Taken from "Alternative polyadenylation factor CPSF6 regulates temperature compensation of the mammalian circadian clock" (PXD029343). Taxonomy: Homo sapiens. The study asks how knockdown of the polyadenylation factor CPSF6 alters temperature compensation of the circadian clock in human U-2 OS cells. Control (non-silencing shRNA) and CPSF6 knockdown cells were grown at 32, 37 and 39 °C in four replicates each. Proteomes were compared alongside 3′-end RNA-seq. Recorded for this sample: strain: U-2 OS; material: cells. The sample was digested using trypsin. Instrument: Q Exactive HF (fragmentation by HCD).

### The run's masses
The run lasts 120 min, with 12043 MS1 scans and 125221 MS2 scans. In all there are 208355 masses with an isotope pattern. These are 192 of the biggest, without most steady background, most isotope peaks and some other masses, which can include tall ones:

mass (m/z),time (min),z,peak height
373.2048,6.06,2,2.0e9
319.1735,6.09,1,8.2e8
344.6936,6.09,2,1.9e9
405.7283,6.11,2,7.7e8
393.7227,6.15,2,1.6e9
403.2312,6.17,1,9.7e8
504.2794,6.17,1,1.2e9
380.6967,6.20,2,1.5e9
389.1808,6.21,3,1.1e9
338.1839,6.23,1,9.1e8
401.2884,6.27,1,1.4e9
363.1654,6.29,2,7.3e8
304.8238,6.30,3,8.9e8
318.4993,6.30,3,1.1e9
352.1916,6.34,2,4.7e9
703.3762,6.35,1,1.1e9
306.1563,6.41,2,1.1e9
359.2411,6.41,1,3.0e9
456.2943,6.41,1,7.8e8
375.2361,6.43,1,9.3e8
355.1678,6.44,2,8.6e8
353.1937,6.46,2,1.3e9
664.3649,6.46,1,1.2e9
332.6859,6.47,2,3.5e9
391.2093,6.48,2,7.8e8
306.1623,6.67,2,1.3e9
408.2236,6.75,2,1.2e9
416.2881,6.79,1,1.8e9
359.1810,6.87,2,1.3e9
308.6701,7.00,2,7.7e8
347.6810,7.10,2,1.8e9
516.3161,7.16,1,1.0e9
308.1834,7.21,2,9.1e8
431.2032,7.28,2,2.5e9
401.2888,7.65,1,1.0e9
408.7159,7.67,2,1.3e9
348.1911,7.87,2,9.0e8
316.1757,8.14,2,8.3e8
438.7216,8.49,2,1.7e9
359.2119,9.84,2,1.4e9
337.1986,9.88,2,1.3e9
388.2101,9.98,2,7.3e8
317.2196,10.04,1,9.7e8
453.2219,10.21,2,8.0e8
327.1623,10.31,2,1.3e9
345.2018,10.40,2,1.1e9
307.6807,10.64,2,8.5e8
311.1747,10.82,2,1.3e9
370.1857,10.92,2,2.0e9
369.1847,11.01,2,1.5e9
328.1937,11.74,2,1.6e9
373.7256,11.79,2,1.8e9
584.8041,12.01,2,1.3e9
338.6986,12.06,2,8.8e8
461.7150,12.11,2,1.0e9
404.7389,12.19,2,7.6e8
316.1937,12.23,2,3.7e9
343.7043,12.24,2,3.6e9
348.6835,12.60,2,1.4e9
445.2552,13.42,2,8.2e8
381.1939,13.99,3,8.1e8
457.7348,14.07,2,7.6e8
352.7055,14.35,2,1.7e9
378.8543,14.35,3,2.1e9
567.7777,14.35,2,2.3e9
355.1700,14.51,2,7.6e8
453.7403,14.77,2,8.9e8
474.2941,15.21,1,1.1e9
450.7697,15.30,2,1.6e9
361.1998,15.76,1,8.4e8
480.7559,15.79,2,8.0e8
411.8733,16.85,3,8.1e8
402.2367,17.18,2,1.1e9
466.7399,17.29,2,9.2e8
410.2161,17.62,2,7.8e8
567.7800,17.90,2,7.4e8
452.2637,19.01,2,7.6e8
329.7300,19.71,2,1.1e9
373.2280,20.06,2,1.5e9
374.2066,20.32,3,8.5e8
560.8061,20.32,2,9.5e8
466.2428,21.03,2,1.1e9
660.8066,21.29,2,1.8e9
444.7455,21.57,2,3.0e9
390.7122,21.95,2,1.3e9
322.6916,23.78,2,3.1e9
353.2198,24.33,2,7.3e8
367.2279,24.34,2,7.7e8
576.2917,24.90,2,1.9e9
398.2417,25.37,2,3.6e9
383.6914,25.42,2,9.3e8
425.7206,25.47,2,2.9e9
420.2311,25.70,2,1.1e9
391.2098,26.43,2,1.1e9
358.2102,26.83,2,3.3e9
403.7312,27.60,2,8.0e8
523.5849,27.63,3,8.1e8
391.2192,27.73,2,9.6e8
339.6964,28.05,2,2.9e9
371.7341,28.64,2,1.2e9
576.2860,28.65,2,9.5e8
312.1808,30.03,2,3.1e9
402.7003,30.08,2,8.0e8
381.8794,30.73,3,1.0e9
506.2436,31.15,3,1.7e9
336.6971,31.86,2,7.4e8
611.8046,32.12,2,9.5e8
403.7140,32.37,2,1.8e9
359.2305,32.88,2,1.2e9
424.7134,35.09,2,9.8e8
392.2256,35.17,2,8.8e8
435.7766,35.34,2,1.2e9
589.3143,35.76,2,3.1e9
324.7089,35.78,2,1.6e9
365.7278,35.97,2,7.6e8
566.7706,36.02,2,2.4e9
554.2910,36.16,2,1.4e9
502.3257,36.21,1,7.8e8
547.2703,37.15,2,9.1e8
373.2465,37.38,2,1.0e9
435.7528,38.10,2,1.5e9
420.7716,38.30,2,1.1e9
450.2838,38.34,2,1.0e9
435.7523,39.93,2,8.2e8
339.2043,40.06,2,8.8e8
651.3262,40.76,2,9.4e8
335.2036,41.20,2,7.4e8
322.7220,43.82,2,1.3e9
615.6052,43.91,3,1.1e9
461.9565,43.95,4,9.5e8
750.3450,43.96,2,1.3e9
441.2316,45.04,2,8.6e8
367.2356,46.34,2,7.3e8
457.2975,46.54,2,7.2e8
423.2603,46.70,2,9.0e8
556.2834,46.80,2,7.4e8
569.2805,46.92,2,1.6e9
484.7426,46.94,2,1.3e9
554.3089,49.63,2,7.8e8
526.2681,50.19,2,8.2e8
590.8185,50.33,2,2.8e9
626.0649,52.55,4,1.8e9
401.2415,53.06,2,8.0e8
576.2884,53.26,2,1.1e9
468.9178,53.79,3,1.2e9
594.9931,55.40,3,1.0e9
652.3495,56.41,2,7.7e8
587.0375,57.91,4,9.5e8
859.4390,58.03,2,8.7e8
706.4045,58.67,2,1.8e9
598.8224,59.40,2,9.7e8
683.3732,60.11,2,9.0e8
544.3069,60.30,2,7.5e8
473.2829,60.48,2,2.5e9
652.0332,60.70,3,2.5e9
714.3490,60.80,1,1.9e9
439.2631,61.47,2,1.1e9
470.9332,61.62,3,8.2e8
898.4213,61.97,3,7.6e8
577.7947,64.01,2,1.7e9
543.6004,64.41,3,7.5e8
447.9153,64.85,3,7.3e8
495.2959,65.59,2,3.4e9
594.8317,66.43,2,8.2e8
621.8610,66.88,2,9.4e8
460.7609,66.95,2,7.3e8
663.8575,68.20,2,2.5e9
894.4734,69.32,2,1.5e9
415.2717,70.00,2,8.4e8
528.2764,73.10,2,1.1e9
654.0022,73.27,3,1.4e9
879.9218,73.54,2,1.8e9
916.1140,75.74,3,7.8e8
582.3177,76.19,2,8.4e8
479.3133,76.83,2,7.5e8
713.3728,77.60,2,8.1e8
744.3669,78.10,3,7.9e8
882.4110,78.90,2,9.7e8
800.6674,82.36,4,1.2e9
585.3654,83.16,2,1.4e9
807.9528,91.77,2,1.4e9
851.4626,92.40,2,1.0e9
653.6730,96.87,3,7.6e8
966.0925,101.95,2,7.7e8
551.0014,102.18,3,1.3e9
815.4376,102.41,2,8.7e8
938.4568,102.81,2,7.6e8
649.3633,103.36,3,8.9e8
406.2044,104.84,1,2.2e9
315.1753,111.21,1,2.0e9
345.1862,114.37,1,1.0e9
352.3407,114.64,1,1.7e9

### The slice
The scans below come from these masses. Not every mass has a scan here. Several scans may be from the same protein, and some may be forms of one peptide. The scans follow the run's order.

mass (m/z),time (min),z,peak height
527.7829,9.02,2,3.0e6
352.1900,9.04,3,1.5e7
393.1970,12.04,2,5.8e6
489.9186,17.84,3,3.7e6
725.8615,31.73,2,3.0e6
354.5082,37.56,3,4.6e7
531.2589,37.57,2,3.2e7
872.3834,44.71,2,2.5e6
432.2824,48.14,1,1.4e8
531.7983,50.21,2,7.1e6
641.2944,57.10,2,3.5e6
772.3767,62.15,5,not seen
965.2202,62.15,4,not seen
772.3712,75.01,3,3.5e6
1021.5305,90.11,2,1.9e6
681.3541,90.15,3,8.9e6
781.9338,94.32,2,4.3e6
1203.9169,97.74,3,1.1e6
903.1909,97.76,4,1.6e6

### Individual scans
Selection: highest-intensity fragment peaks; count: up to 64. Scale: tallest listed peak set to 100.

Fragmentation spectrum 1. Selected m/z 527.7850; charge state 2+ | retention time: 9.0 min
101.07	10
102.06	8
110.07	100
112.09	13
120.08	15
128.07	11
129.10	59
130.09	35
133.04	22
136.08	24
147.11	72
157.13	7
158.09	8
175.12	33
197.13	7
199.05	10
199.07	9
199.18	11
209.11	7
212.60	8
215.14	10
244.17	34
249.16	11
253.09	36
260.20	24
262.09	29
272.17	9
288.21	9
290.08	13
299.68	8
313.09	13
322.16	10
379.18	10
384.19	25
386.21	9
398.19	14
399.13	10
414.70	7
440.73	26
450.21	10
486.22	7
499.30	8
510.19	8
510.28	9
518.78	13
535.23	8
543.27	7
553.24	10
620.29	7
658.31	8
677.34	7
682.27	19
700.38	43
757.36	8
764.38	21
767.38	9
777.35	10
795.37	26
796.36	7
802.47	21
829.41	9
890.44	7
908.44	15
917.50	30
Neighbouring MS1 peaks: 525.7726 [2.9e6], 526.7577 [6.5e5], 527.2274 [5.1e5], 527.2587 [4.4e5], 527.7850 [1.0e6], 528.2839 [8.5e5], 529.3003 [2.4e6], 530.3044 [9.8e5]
Proposed peptide: HDGKDEIIK (confidence 99%)
From: Cytoplasmic FMR1-interacting protein 1 (CYFIP1, Q7L576)
Labelled peaks: y1 at 147.11, y2 at 260.20, y7 at 802.47, y8 at 917.50, b2 at 253.09, b5 at 553.24, b6 at 682.27, b7 at 795.37, b7^2 at 398.19, b8 at 908.44, y1-H2O at 129.10, y1-NH3 at 130.09, b5-H2O at 535.23, b7-H2O at 777.35, b8-H2O at 890.44, prec-H2O^2 at 518.78, immonium E at 102.06, immonium H at 110.07

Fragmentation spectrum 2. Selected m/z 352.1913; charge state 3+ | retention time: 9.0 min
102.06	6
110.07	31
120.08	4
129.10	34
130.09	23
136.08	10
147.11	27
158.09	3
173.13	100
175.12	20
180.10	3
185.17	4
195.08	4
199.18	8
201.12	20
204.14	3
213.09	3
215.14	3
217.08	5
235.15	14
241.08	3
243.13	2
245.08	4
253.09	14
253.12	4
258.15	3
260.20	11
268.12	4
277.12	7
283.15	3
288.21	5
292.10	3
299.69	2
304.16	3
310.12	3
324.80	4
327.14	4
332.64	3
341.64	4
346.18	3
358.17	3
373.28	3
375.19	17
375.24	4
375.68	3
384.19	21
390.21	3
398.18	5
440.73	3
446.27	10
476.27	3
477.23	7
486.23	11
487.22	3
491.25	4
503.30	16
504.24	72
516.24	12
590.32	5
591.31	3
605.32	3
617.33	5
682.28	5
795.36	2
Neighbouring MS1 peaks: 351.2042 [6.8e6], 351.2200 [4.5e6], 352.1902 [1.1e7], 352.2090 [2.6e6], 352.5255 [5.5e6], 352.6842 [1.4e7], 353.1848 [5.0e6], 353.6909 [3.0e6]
The same neutral mass as scan 1, at another charge and at about the same time. Recurring here: that scan's b2, b6, b7, b7^2, y1 and y2.
Proposed peptide: HDGKDEIIK (confidence 99%)
From: Cytoplasmic FMR1-interacting protein 1 (CYFIP1, Q7L576)
Labelled peaks: y1 at 147.11, y2 at 260.20, y3 at 373.28, b2 at 253.09, b3 at 310.12, b5^2 at 277.12, b6 at 682.28, b6^2 at 341.64, b7 at 795.36, b7^2 at 398.18, y1-H2O at 129.10, y1-NH3 at 130.09, b3-H2O at 292.10, b5-H2O^2 at 268.12, b6-H2O^2 at 332.64, prec-H2O^3 at 346.18, immonium E at 102.06, immonium H at 110.07

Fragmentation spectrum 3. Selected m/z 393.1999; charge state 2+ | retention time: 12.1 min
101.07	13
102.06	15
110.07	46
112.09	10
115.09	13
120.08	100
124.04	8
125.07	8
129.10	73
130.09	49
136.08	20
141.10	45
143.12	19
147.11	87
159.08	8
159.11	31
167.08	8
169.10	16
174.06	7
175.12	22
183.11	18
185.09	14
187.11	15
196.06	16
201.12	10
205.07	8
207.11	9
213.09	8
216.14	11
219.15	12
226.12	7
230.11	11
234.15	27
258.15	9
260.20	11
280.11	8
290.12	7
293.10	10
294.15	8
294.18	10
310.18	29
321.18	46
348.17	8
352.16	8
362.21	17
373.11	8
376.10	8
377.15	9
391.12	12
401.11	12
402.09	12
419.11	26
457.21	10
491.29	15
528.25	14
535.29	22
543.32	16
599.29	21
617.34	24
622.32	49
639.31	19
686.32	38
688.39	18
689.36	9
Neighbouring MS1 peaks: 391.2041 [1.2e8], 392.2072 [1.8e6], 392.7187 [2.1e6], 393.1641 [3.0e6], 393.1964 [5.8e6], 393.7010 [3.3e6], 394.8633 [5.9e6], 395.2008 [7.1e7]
Proposed peptide: VSAAM(ox)YK (confidence 99%)
From: Cytoplasmic FMR1-interacting protein 1 (CYFIP1, Q7L576)
Labelled peaks: y1 at 147.11, y2 at 310.18, y3 at 457.21, y4 at 528.25, y5 at 599.29, y6 at 686.32, b2 at 187.11, b3 at 258.15, y1-H2O at 129.10, y1-NH3 at 130.09, y5-CH4SO at 535.29, y6-CH4SO at 622.32, b2-H2O at 169.10, a2 at 159.11, int(SAA) at 230.11, int(AAM(ox)) at 290.12, int(SAAM(ox)) at 377.15, immonium Y at 136.08

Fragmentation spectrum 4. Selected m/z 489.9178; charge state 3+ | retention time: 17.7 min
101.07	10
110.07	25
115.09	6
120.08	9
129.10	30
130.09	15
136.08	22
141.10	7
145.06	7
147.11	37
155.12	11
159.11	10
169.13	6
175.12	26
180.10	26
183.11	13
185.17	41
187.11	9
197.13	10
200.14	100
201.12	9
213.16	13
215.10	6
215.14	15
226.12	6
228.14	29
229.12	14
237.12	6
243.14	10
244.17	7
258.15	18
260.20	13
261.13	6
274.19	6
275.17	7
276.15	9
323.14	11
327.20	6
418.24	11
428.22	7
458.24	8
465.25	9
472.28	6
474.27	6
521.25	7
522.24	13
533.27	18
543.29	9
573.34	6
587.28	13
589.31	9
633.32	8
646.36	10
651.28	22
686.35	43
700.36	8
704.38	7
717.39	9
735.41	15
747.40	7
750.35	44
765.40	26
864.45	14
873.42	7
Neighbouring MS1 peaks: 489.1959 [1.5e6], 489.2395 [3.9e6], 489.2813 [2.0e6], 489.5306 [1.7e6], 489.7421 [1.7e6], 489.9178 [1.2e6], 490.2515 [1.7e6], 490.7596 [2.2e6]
Proposed peptide: QPNAQPQYLHGSK (confidence 90%)
From: Cytoplasmic FMR1-interacting protein 1 (CYFIP1, Q7L576)
Labelled peaks: y1 at 147.11, y4 at 428.22, y6 at 704.38, y8^2 at 465.25, b2 at 226.12, y1-H2O at 129.10, y1-NH3 at 130.09, b3-NH3 at 323.14, b5-H2O at 521.25, b5-NH3 at 522.24, a1 at 101.07, immonium H at 110.07, immonium Y at 136.08

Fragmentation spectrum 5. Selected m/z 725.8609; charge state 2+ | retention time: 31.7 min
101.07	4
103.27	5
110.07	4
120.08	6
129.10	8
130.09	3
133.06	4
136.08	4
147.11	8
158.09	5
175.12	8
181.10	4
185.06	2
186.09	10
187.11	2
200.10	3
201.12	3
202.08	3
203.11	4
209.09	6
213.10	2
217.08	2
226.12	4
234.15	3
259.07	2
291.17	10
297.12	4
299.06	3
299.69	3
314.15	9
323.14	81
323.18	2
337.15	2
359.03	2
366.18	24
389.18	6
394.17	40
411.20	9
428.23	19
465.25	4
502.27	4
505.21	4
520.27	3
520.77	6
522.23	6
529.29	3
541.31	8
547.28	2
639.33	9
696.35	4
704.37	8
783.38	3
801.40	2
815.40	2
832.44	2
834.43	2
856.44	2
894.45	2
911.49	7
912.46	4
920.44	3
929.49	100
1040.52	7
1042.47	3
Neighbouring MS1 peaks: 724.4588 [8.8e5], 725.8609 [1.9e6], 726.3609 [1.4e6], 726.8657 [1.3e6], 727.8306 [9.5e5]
Against scan 4, this peptide measures about 17.02 Da lighter. The peaks in common include scan 4's y1, y4, y6 and y8^2. Moved by the same mass: that scan's b2 to 209.09.
Proposed peptide: (pyro)-QPNAQPQYLHGSK (confidence 99%)
From: Cytoplasmic FMR1-interacting protein 1 (CYFIP1, Q7L576)
Labelled peaks: y1 at 147.11, y2 at 234.15, y3 at 291.17, y4 at 428.23, y5 at 541.31, y6 at 704.37, y7 at 832.44, y8 at 929.49, y8^2 at 465.25, b2 at 209.09, b3 at 323.14, b4 at 394.17, b5 at 522.23, y1-H2O at 129.10, y1-NH3 at 130.09, y4-NH3 at 411.20, y8-NH3 at 912.46, y9-NH3 at 1040.52, y9-H2O^2 at 520.27, y9-NH3^2 at 520.77, b5-NH3 at 505.21, a2 at 181.10, a4 at 366.18, int(NA-CO) at 158.09, int(NA) at 186.09, int(AQ) at 200.10, int(QP) at 226.12, int(NAQ) at 314.15, int(PQY) at 389.18, int(PQYL) at 502.27, int(PQYLH) at 639.33, int(PQYLHG) at 696.35, immonium Q at 101.07, immonium H at 110.07, immonium Y at 136.08

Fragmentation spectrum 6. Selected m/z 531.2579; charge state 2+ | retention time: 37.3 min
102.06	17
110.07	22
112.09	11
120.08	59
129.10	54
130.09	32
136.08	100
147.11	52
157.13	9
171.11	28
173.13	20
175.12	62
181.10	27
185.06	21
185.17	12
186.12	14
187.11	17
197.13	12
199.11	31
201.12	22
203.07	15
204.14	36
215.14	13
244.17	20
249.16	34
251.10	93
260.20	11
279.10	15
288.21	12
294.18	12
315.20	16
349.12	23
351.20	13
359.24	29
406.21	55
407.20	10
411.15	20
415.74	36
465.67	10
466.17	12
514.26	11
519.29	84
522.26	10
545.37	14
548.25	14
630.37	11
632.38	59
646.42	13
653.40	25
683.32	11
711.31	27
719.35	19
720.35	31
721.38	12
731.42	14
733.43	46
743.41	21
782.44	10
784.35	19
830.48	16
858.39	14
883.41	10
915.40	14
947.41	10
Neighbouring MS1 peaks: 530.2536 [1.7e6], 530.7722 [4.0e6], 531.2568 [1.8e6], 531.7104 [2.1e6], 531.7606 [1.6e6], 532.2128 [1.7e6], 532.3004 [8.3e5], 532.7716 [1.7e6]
Proposed peptide: ERDFYFGK (confidence 99%)
From: Microtubule-associated protein RP/EB family member 1 (MAPRE1, Q15691) (or a close relative)
Labelled peaks: y1 at 147.11, y2 at 204.14, y3 at 351.20, y4 at 514.26, b4 at 548.25, b5 at 711.31, b6 at 858.39, b7 at 915.40, y1-H2O at 129.10, y1-NH3 at 130.09, y2-H2O at 186.12, y2-NH3 at 187.11, a1 at 102.06, a5 at 683.32, prec-H2O^2 at 522.26, immonium R-NH3 at 112.09, immonium F at 120.08, immonium Y at 136.08

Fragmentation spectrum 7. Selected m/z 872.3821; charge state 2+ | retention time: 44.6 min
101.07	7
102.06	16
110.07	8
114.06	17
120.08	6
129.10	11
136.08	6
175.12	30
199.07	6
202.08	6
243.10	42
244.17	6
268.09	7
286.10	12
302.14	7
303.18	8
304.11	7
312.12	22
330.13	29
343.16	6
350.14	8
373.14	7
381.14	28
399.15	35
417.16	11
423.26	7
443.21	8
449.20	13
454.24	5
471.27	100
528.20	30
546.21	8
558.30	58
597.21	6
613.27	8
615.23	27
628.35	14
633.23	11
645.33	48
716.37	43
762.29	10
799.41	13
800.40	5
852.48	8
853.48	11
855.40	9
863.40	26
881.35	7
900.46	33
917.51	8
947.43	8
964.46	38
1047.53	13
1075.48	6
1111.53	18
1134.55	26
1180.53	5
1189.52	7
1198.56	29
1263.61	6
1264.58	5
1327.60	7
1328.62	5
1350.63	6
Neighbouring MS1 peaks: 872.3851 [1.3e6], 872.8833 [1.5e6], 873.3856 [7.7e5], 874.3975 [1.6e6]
Proposed peptide: (ac)-AESSESFTM(ox)ASSPAQR (confidence 99%)
From: DNA replication licensing factor MCM2 (MCM2, P49736)
Labelled peaks: y1 at 175.12, y2 at 303.18, y4 at 471.27, y5 at 558.30, y6 at 645.33, y7 at 716.37, y8 at 863.40, y9 at 964.46, y10 at 1111.53, y11 at 1198.56, y12 at 1327.60, b1 at 114.06, b2 at 243.10, b3 at 330.13, b4 at 417.16, b5 at 546.21, b6 at 633.23, b8 at 881.35, y4-NH3 at 454.24, y8-CH4SO at 799.41, y9-CH4SO at 900.46, y9-NH3 at 947.43, y10-CH4SO at 1047.53, y11-H2O at 1180.53, y12-CH4SO at 1263.61, y13-CH4SO at 1350.63, b3-H2O at 312.12, b4-H2O at 399.15, b5-H2O at 528.20, b6-H2O at 615.23, b7-H2O at 762.29, a3 at 302.14, int(ESS-H2O) at 286.10, int(ESS) at 304.11, int(ASSP) at 343.16, immonium Q at 101.07, immonium E at 102.06, immonium F at 120.08

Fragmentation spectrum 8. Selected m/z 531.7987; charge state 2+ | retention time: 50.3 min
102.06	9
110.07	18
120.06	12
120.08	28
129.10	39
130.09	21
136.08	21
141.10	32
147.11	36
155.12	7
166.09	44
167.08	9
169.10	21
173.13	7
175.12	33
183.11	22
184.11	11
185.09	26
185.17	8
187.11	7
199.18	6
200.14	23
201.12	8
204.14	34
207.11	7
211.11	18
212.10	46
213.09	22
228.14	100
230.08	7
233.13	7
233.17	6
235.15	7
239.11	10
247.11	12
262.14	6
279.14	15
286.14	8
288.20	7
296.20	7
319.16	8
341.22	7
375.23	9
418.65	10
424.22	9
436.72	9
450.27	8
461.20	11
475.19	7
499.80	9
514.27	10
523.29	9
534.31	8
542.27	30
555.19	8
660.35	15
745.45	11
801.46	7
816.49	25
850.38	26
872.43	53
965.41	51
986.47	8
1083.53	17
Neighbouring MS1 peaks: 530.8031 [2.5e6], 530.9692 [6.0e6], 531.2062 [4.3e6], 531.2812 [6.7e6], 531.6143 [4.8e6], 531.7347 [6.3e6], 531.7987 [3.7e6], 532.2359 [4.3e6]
Proposed peptide: VM(ox)AGSLLLDK (confidence 90%)
From: Cytoplasmic FMR1-interacting protein 1 (CYFIP1, Q7L576)
Labelled peaks: y1 at 147.11, y2 at 262.14, y3 at 375.23, y7 at 745.45, y8 at 816.49, b2 at 247.11, b8 at 801.46, y1-H2O at 129.10, y1-NH3 at 130.09, b2-CH4SO at 183.11, prec-CH4SO^2 at 499.80
Another precursor seems to contribute: INLPAPNPDHVGGYK/3 at m/z 531.28, with b2 at 228.14, b3 at 341.22, y4 at 424.22, y5 at 523.29, y6 at 660.35, y8 at 872.43, y9 at 986.47, y10 at 1083.53

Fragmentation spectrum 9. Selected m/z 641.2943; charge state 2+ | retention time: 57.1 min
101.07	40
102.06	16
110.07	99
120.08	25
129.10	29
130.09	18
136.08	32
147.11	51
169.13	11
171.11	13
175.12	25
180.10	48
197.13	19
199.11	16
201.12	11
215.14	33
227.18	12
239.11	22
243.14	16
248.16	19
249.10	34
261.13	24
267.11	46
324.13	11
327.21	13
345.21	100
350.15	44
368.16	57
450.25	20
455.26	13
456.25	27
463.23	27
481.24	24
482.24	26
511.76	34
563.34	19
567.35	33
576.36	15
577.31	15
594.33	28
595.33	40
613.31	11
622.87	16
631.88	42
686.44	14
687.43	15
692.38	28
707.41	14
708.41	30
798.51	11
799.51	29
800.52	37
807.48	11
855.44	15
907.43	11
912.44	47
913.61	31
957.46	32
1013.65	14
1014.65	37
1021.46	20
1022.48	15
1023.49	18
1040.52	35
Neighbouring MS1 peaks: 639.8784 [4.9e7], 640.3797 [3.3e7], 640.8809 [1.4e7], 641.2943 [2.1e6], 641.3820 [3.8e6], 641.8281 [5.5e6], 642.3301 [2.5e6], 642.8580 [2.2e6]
Proposed peptide: LM(ox)NFM(ox)YFQR (confidence 90%)
From: Cytoplasmic FMR1-interacting protein 1 (CYFIP1, Q7L576)
Labelled peaks: y1 at 175.12, y3 at 450.25, y4 at 613.31, y7 at 1021.46, b2 at 261.13, y7-CH4SO at 957.46, b2-CH4SO at 197.13, immonium Q at 101.07, immonium F at 120.08, immonium Y at 136.08
Another precursor seems to contribute: LEQGYELQFR/2 at m/z 641.83, with b2 at 243.14, y4 at 563.34, y5 at 692.38, y6 at 855.44, y8 at 1040.52

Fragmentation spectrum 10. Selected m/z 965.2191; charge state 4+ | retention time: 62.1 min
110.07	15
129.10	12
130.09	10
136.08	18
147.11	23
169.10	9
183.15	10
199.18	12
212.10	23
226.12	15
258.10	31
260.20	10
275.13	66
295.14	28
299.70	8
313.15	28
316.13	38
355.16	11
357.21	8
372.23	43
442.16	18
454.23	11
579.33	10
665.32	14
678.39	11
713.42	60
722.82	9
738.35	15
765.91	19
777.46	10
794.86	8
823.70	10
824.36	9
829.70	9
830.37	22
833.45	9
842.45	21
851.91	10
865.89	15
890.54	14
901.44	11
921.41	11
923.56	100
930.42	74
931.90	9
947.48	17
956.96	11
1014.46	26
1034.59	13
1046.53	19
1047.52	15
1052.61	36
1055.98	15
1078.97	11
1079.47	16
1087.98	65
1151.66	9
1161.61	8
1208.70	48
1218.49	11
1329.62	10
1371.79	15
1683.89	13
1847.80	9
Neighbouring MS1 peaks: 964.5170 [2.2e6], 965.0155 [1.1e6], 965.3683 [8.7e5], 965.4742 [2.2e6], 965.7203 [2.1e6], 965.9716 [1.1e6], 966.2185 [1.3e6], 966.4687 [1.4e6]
Proposed peptide: HHPSNKEEEGLAN(deam)GSAAEPAM(ox)PNTYGVEPLPQEVLK (confidence 85%)
From: DNA replication licensing factor MCM2 (MCM2, P49736)
Labelled peaks: y1 at 147.11, y2 at 260.20, y6 at 713.42, y6^2 at 357.21, y8 at 923.56, y9 at 1052.61, y10 at 1151.66, y11 at 1208.70, y15 at 1683.89, y15^2 at 842.45, b2 at 275.13, b12 at 1329.62, b12^2 at 665.32, b13^2 at 722.82, b15^2 at 794.86, b16^2 at 830.37, b17^2 at 865.89, b18^2 at 930.42, b20^2 at 1014.46, b21^2 at 1087.98, b24^3 at 829.70, y1-H2O at 129.10, y1-NH3 at 130.09, y9-H2O at 1034.59, y15-H2O^2 at 833.45, b18-H2O^2 at 921.41, b21-H2O^2 at 1078.97, b21-NH3^2 at 1079.47, int(PA) at 169.10, int(PN) at 212.10, int(PQ) at 226.12, int(PNT-H2O) at 295.14, int(PNT) at 313.15, int(PAM(ox)) at 316.13, int(PQE) at 355.16, int(PQEV) at 454.23, immonium H at 110.07, immonium Y at 136.08

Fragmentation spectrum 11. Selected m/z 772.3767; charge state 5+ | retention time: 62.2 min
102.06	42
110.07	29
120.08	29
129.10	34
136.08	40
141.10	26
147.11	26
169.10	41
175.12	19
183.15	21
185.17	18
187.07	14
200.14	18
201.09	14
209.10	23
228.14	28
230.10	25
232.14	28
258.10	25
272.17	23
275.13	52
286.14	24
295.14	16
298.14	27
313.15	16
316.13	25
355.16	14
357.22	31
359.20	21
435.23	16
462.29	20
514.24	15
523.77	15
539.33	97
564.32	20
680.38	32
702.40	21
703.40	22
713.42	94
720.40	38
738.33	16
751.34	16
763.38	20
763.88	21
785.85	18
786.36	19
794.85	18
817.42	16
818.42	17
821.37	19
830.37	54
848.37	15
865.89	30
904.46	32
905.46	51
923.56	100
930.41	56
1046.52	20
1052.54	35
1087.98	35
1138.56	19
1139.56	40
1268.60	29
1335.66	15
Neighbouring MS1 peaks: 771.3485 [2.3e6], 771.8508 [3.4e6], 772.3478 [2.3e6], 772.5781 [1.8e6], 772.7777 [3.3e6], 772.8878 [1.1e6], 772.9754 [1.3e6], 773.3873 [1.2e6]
Same neutral mass as scan 10, at another charge and at about the same time. Recurring here: that scan's b16^2, b17^2, b18^2, b21^2, y1, y6, y6^2 and y8.
Proposed peptide: HHPSNKEEEGLAN(deam)GSAAEPAM(ox)PNTYGVEPLPQEVLK (confidence 65%); or HHPSN(deam)KEEEGLANGSAAEPAM(ox)PNTYGVEPLPQEVLK (confidence 10%)
The fragments leave the site open.
From: DNA replication licensing factor MCM2 (MCM2, P49736), if the peptide is right
Labelled peaks (first sequence): y1 at 147.11, y6 at 713.42, y6^2 at 357.22, y8 at 923.56, y8^2 at 462.29, b2 at 275.13, b14^2 at 751.34, b15^2 at 794.85, b16^2 at 830.37, b17^2 at 865.89, b18^2 at 930.41, b21^2 at 1087.98, y1-H2O at 129.10, b15-H2O^2 at 785.85, b16-H2O^2 at 821.37, int(GVE) at 286.14, int(PNT-H2O) at 295.14, int(AEP) at 298.14, int(PNT) at 313.15, int(PAM(ox)) at 316.13, int(PQE) at 355.16, immonium E at 102.06, immonium H at 110.07, immonium Y at 136.08

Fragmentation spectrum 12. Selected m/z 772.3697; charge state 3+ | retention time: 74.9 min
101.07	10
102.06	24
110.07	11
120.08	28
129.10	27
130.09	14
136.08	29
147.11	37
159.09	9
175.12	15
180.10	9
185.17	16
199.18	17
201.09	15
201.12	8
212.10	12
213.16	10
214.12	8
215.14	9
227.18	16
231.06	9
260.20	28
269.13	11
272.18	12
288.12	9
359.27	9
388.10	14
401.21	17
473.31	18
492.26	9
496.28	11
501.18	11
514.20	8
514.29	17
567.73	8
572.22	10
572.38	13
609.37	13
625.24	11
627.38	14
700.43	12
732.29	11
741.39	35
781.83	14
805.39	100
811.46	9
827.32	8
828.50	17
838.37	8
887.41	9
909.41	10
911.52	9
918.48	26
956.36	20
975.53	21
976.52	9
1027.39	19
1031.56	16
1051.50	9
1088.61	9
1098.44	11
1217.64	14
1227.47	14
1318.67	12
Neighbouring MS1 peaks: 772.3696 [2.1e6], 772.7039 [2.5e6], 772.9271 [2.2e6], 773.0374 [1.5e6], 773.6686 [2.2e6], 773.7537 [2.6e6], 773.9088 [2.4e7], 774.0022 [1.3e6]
Proposed peptide: NPGVGN(deam)GDDEAAELM(ox)QQVNVLK (confidence 90%)
From: Microtubule-associated protein RP/EB family member 1 (MAPRE1, Q15691)
Labelled peaks: y1 at 147.11, y2 at 260.20, y3 at 359.27, y4 at 473.31, y5 at 572.38, y6 at 700.43, y7 at 828.50, y8 at 975.53, y9 at 1088.61, y10 at 1217.64, b2 at 212.10, b3 at 269.13, b9 at 827.32, b10 at 956.36, b11 at 1027.39, b12 at 1098.44, b13 at 1227.47, y1-H2O at 129.10, y1-NH3 at 130.09, y7-NH3 at 811.46, int(GVG) at 214.12, immonium Q at 101.07, immonium E at 102.06

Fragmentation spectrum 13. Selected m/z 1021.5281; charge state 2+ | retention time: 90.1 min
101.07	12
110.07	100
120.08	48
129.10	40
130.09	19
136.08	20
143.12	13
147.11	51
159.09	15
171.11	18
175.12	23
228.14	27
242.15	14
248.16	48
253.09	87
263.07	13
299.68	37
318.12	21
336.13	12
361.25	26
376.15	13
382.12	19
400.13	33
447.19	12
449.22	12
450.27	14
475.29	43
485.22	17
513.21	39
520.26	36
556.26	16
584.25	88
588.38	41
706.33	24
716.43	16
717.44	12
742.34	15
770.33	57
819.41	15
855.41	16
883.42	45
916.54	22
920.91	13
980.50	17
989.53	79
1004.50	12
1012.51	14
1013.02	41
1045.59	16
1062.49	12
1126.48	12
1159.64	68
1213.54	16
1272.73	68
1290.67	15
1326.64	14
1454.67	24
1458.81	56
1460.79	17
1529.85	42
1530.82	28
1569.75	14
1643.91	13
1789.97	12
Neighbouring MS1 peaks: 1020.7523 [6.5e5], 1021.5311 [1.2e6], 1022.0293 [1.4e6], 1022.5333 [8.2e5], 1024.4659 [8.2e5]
Proposed peptide: HDM(ox)LAWINESLQLNLTK (confidence 99%)
From: Microtubule-associated protein RP/EB family member 1 (MAPRE1, Q15691)
Labelled peaks: y1 at 147.11, y2 at 248.16, y3 at 361.25, y4 at 475.29, y5 at 588.38, y6 at 716.43, y8 at 916.54, y9 at 1045.59, y10 at 1159.64, y11 at 1272.73, y12 at 1458.81, y13 at 1529.85, y15 at 1789.97, b2 at 253.09, b3 at 400.13, b4 at 513.21, b5 at 584.25, b6 at 770.33, b7 at 883.42, b10 at 1213.54, b12 at 1454.67, y1-H2O at 129.10, y1-NH3 at 130.09, y8-NH3^2 at 450.27, b3-CH4SO at 336.13, b3-H2O at 382.12, b5-CH4SO at 520.26, b6-CH4SO at 706.33, a4 at 485.22, a5 at 556.26, a6 at 742.34, prec-CH4SO^2 at 989.53, prec-NH3^2 at 1013.02, int(IN) at 228.14, int(LQ) at 242.15, int(DM(ox)) at 263.07, int(DM(ox)L) at 376.15, int(DM(ox)LA) at 447.19, immonium Q at 101.07, immonium H at 110.07, immonium W at 159.09

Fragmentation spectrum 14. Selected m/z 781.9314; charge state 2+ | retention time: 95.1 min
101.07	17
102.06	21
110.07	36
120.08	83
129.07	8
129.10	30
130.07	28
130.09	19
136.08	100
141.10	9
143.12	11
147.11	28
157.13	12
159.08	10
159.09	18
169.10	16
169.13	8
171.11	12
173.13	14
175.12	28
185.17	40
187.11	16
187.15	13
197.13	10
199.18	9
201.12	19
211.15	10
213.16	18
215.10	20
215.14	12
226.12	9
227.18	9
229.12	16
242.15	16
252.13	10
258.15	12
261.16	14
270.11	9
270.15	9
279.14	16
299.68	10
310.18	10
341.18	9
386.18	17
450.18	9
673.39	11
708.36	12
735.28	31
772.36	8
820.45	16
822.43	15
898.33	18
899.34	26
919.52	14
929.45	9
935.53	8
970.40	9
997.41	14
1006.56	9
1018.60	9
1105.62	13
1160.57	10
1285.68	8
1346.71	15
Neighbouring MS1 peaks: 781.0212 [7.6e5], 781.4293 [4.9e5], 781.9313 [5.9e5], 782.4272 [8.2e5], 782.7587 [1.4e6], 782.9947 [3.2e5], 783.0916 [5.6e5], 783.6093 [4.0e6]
Proposed peptide: ASEGLSVVFGLELNK (confidence 99%)
From: Melanoma-associated antigen B2 (MAGEB2, O15479)
Labelled peaks: y1 at 147.11, y2 at 261.16, y6 at 673.39, y7 at 820.45, y8 at 919.52, y9 at 1018.60, y10 at 1105.62, b2 at 159.08, y1-H2O at 129.10, y1-NH3 at 130.09, b3-H2O at 270.11, int(GLS) at 258.15, immonium E at 102.06, immonium F at 120.08

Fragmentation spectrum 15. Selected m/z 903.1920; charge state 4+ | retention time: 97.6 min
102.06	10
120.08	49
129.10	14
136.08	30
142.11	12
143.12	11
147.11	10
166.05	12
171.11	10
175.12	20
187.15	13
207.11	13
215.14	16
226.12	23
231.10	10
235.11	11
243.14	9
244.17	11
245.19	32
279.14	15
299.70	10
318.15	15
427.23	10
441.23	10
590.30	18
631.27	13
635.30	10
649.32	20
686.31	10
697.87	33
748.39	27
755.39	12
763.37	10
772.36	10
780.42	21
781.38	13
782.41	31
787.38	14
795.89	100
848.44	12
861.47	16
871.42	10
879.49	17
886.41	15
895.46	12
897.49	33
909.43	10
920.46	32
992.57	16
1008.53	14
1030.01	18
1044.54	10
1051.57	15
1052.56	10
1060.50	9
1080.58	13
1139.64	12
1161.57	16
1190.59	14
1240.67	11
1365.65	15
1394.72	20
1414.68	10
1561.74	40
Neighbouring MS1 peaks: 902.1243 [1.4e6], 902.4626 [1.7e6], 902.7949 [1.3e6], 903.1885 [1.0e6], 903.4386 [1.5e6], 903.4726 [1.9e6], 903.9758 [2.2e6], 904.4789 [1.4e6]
Proposed peptide: IAGGAAVSDSSSTSM(ox)NVYSLSVDPNTWQTLLHER (confidence 60%)
From: Gasdermin-D (GSDMD, P57764), if the peptide is right
Labelled peaks: y1 at 175.12, y11 at 1394.72, y11^2 at 697.87, y12^2 at 755.39, y14^2 at 848.44, y17^2 at 1030.01, y7-NH3 at 879.49, immonium E at 102.06, immonium Y at 136.08

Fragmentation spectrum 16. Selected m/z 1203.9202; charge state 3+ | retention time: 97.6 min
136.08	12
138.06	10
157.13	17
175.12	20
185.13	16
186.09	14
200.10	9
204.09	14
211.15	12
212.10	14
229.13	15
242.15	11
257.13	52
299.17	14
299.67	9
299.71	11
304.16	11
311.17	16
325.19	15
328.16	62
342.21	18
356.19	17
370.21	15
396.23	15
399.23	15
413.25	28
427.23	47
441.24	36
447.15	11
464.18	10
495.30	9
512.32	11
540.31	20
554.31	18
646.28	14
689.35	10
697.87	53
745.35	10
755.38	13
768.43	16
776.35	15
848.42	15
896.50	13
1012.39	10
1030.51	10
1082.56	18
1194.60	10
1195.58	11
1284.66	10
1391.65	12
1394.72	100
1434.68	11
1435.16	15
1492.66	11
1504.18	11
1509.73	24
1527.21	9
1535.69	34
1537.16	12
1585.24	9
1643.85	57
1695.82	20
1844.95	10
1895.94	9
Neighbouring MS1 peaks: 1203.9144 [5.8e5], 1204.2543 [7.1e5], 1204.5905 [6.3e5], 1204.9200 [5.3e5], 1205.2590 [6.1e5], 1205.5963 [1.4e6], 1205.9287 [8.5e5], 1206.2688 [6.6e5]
Proposed peptide: IAGGAAVSDSSSTSM(ox)NVYSLSVDPNTWQTLLHER (confidence 99%)
From: Gasdermin-D (GSDMD, P57764)
Labelled peaks: y1 at 175.12, y2 at 304.16, y4 at 554.31, y6 at 768.43, y7 at 896.50, y11 at 1394.72, y11^2 at 697.87, y12 at 1509.73, y12^2 at 755.38, y14^2 at 848.42, y16 at 1895.94, y25^2 at 1434.68, y28^2 at 1585.24, b2 at 185.13, b3 at 242.15, b4 at 299.17, b5 at 370.21, b7 at 540.31, y5-H2O^2 at 325.19, y11-NH3^2 at 689.35, y27-NH3^2 at 1527.21, a2 at 157.13, a5 at 342.21, a7 at 512.32, int(AGG) at 186.09, int(GAA) at 200.10, int(PN) at 212.10, int(AGGA) at 257.13, immonium Y at 136.08

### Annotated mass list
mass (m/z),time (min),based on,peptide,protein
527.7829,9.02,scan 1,HDGKDEIIK,CYFIP1
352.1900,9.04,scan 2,HDGKDEIIK,CYFIP1
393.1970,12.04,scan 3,VSAAM(ox)YK,CYFIP1
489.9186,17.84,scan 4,QPNAQPQYLHGSK,CYFIP1
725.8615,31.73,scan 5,(pyro)-QPNAQPQYLHGSK,CYFIP1
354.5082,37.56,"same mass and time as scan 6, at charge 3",ERDFYFGK,MAPRE1 (or a close relative)
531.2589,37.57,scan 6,ERDFYFGK,MAPRE1 (or a close relative)
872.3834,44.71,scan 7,(ac)-AESSESFTM(ox)ASSPAQR,MCM2
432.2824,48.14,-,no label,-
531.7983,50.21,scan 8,VM(ox)AGSLLLDK,CYFIP1
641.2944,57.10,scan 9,LM(ox)NFM(ox)YFQR,CYFIP1
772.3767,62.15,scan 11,HHPSNKEEEGLAN(deam)GSAAEPAM(ox)PNTYGVEPLPQEVLK (uncertain),"MCM2, if the peptide is right"
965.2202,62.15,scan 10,HHPSNKEEEGLAN(deam)GSAAEPAM(ox)PNTYGVEPLPQEVLK,MCM2
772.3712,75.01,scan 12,NPGVGN(deam)GDDEAAELM(ox)QQVNVLK,MAPRE1
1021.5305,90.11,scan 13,HDM(ox)LAWINESLQLNLTK,MAPRE1
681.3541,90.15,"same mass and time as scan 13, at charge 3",HDM(ox)LAWINESLQLNLTK,MAPRE1
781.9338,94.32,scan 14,ASEGLSVVFGLELNK,MAGEB2
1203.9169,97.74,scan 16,IAGGAAVSDSSSTSM(ox)NVYSLSVDPNTWQTLLHER,GSDMD
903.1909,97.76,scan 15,IAGGAAVSDSSSTSM(ox)NVYSLSVDPNTWQTLLHER (uncertain),"GSDMD, if the peptide is right"

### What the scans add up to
- Scans 1, 2, 3, 4, 5, 8 and 9: 5 peptides of Cytoplasmic FMR1-interacting protein 1 (CYFIP1, Q7L576). These scans cover residues 122-130, 716-725, 772-778, 880-892 and 1189-1197 of its 1253 residues.
- Scans 6, 12 and 13: 3 peptides of Microtubule-associated protein RP/EB family member 1 (MAPRE1, Q15691). These scans cover residues 18-34, 183-204 and 213-220 of its 268 residues. 1 of the peptides could also come from a close relative.
- Scans 7 and 10: 2 peptides of DNA replication licensing factor MCM2 (MCM2, P49736). These scans cover residues 2-17 and 686-721 of its 904 residues. Scan 11 may belong here too.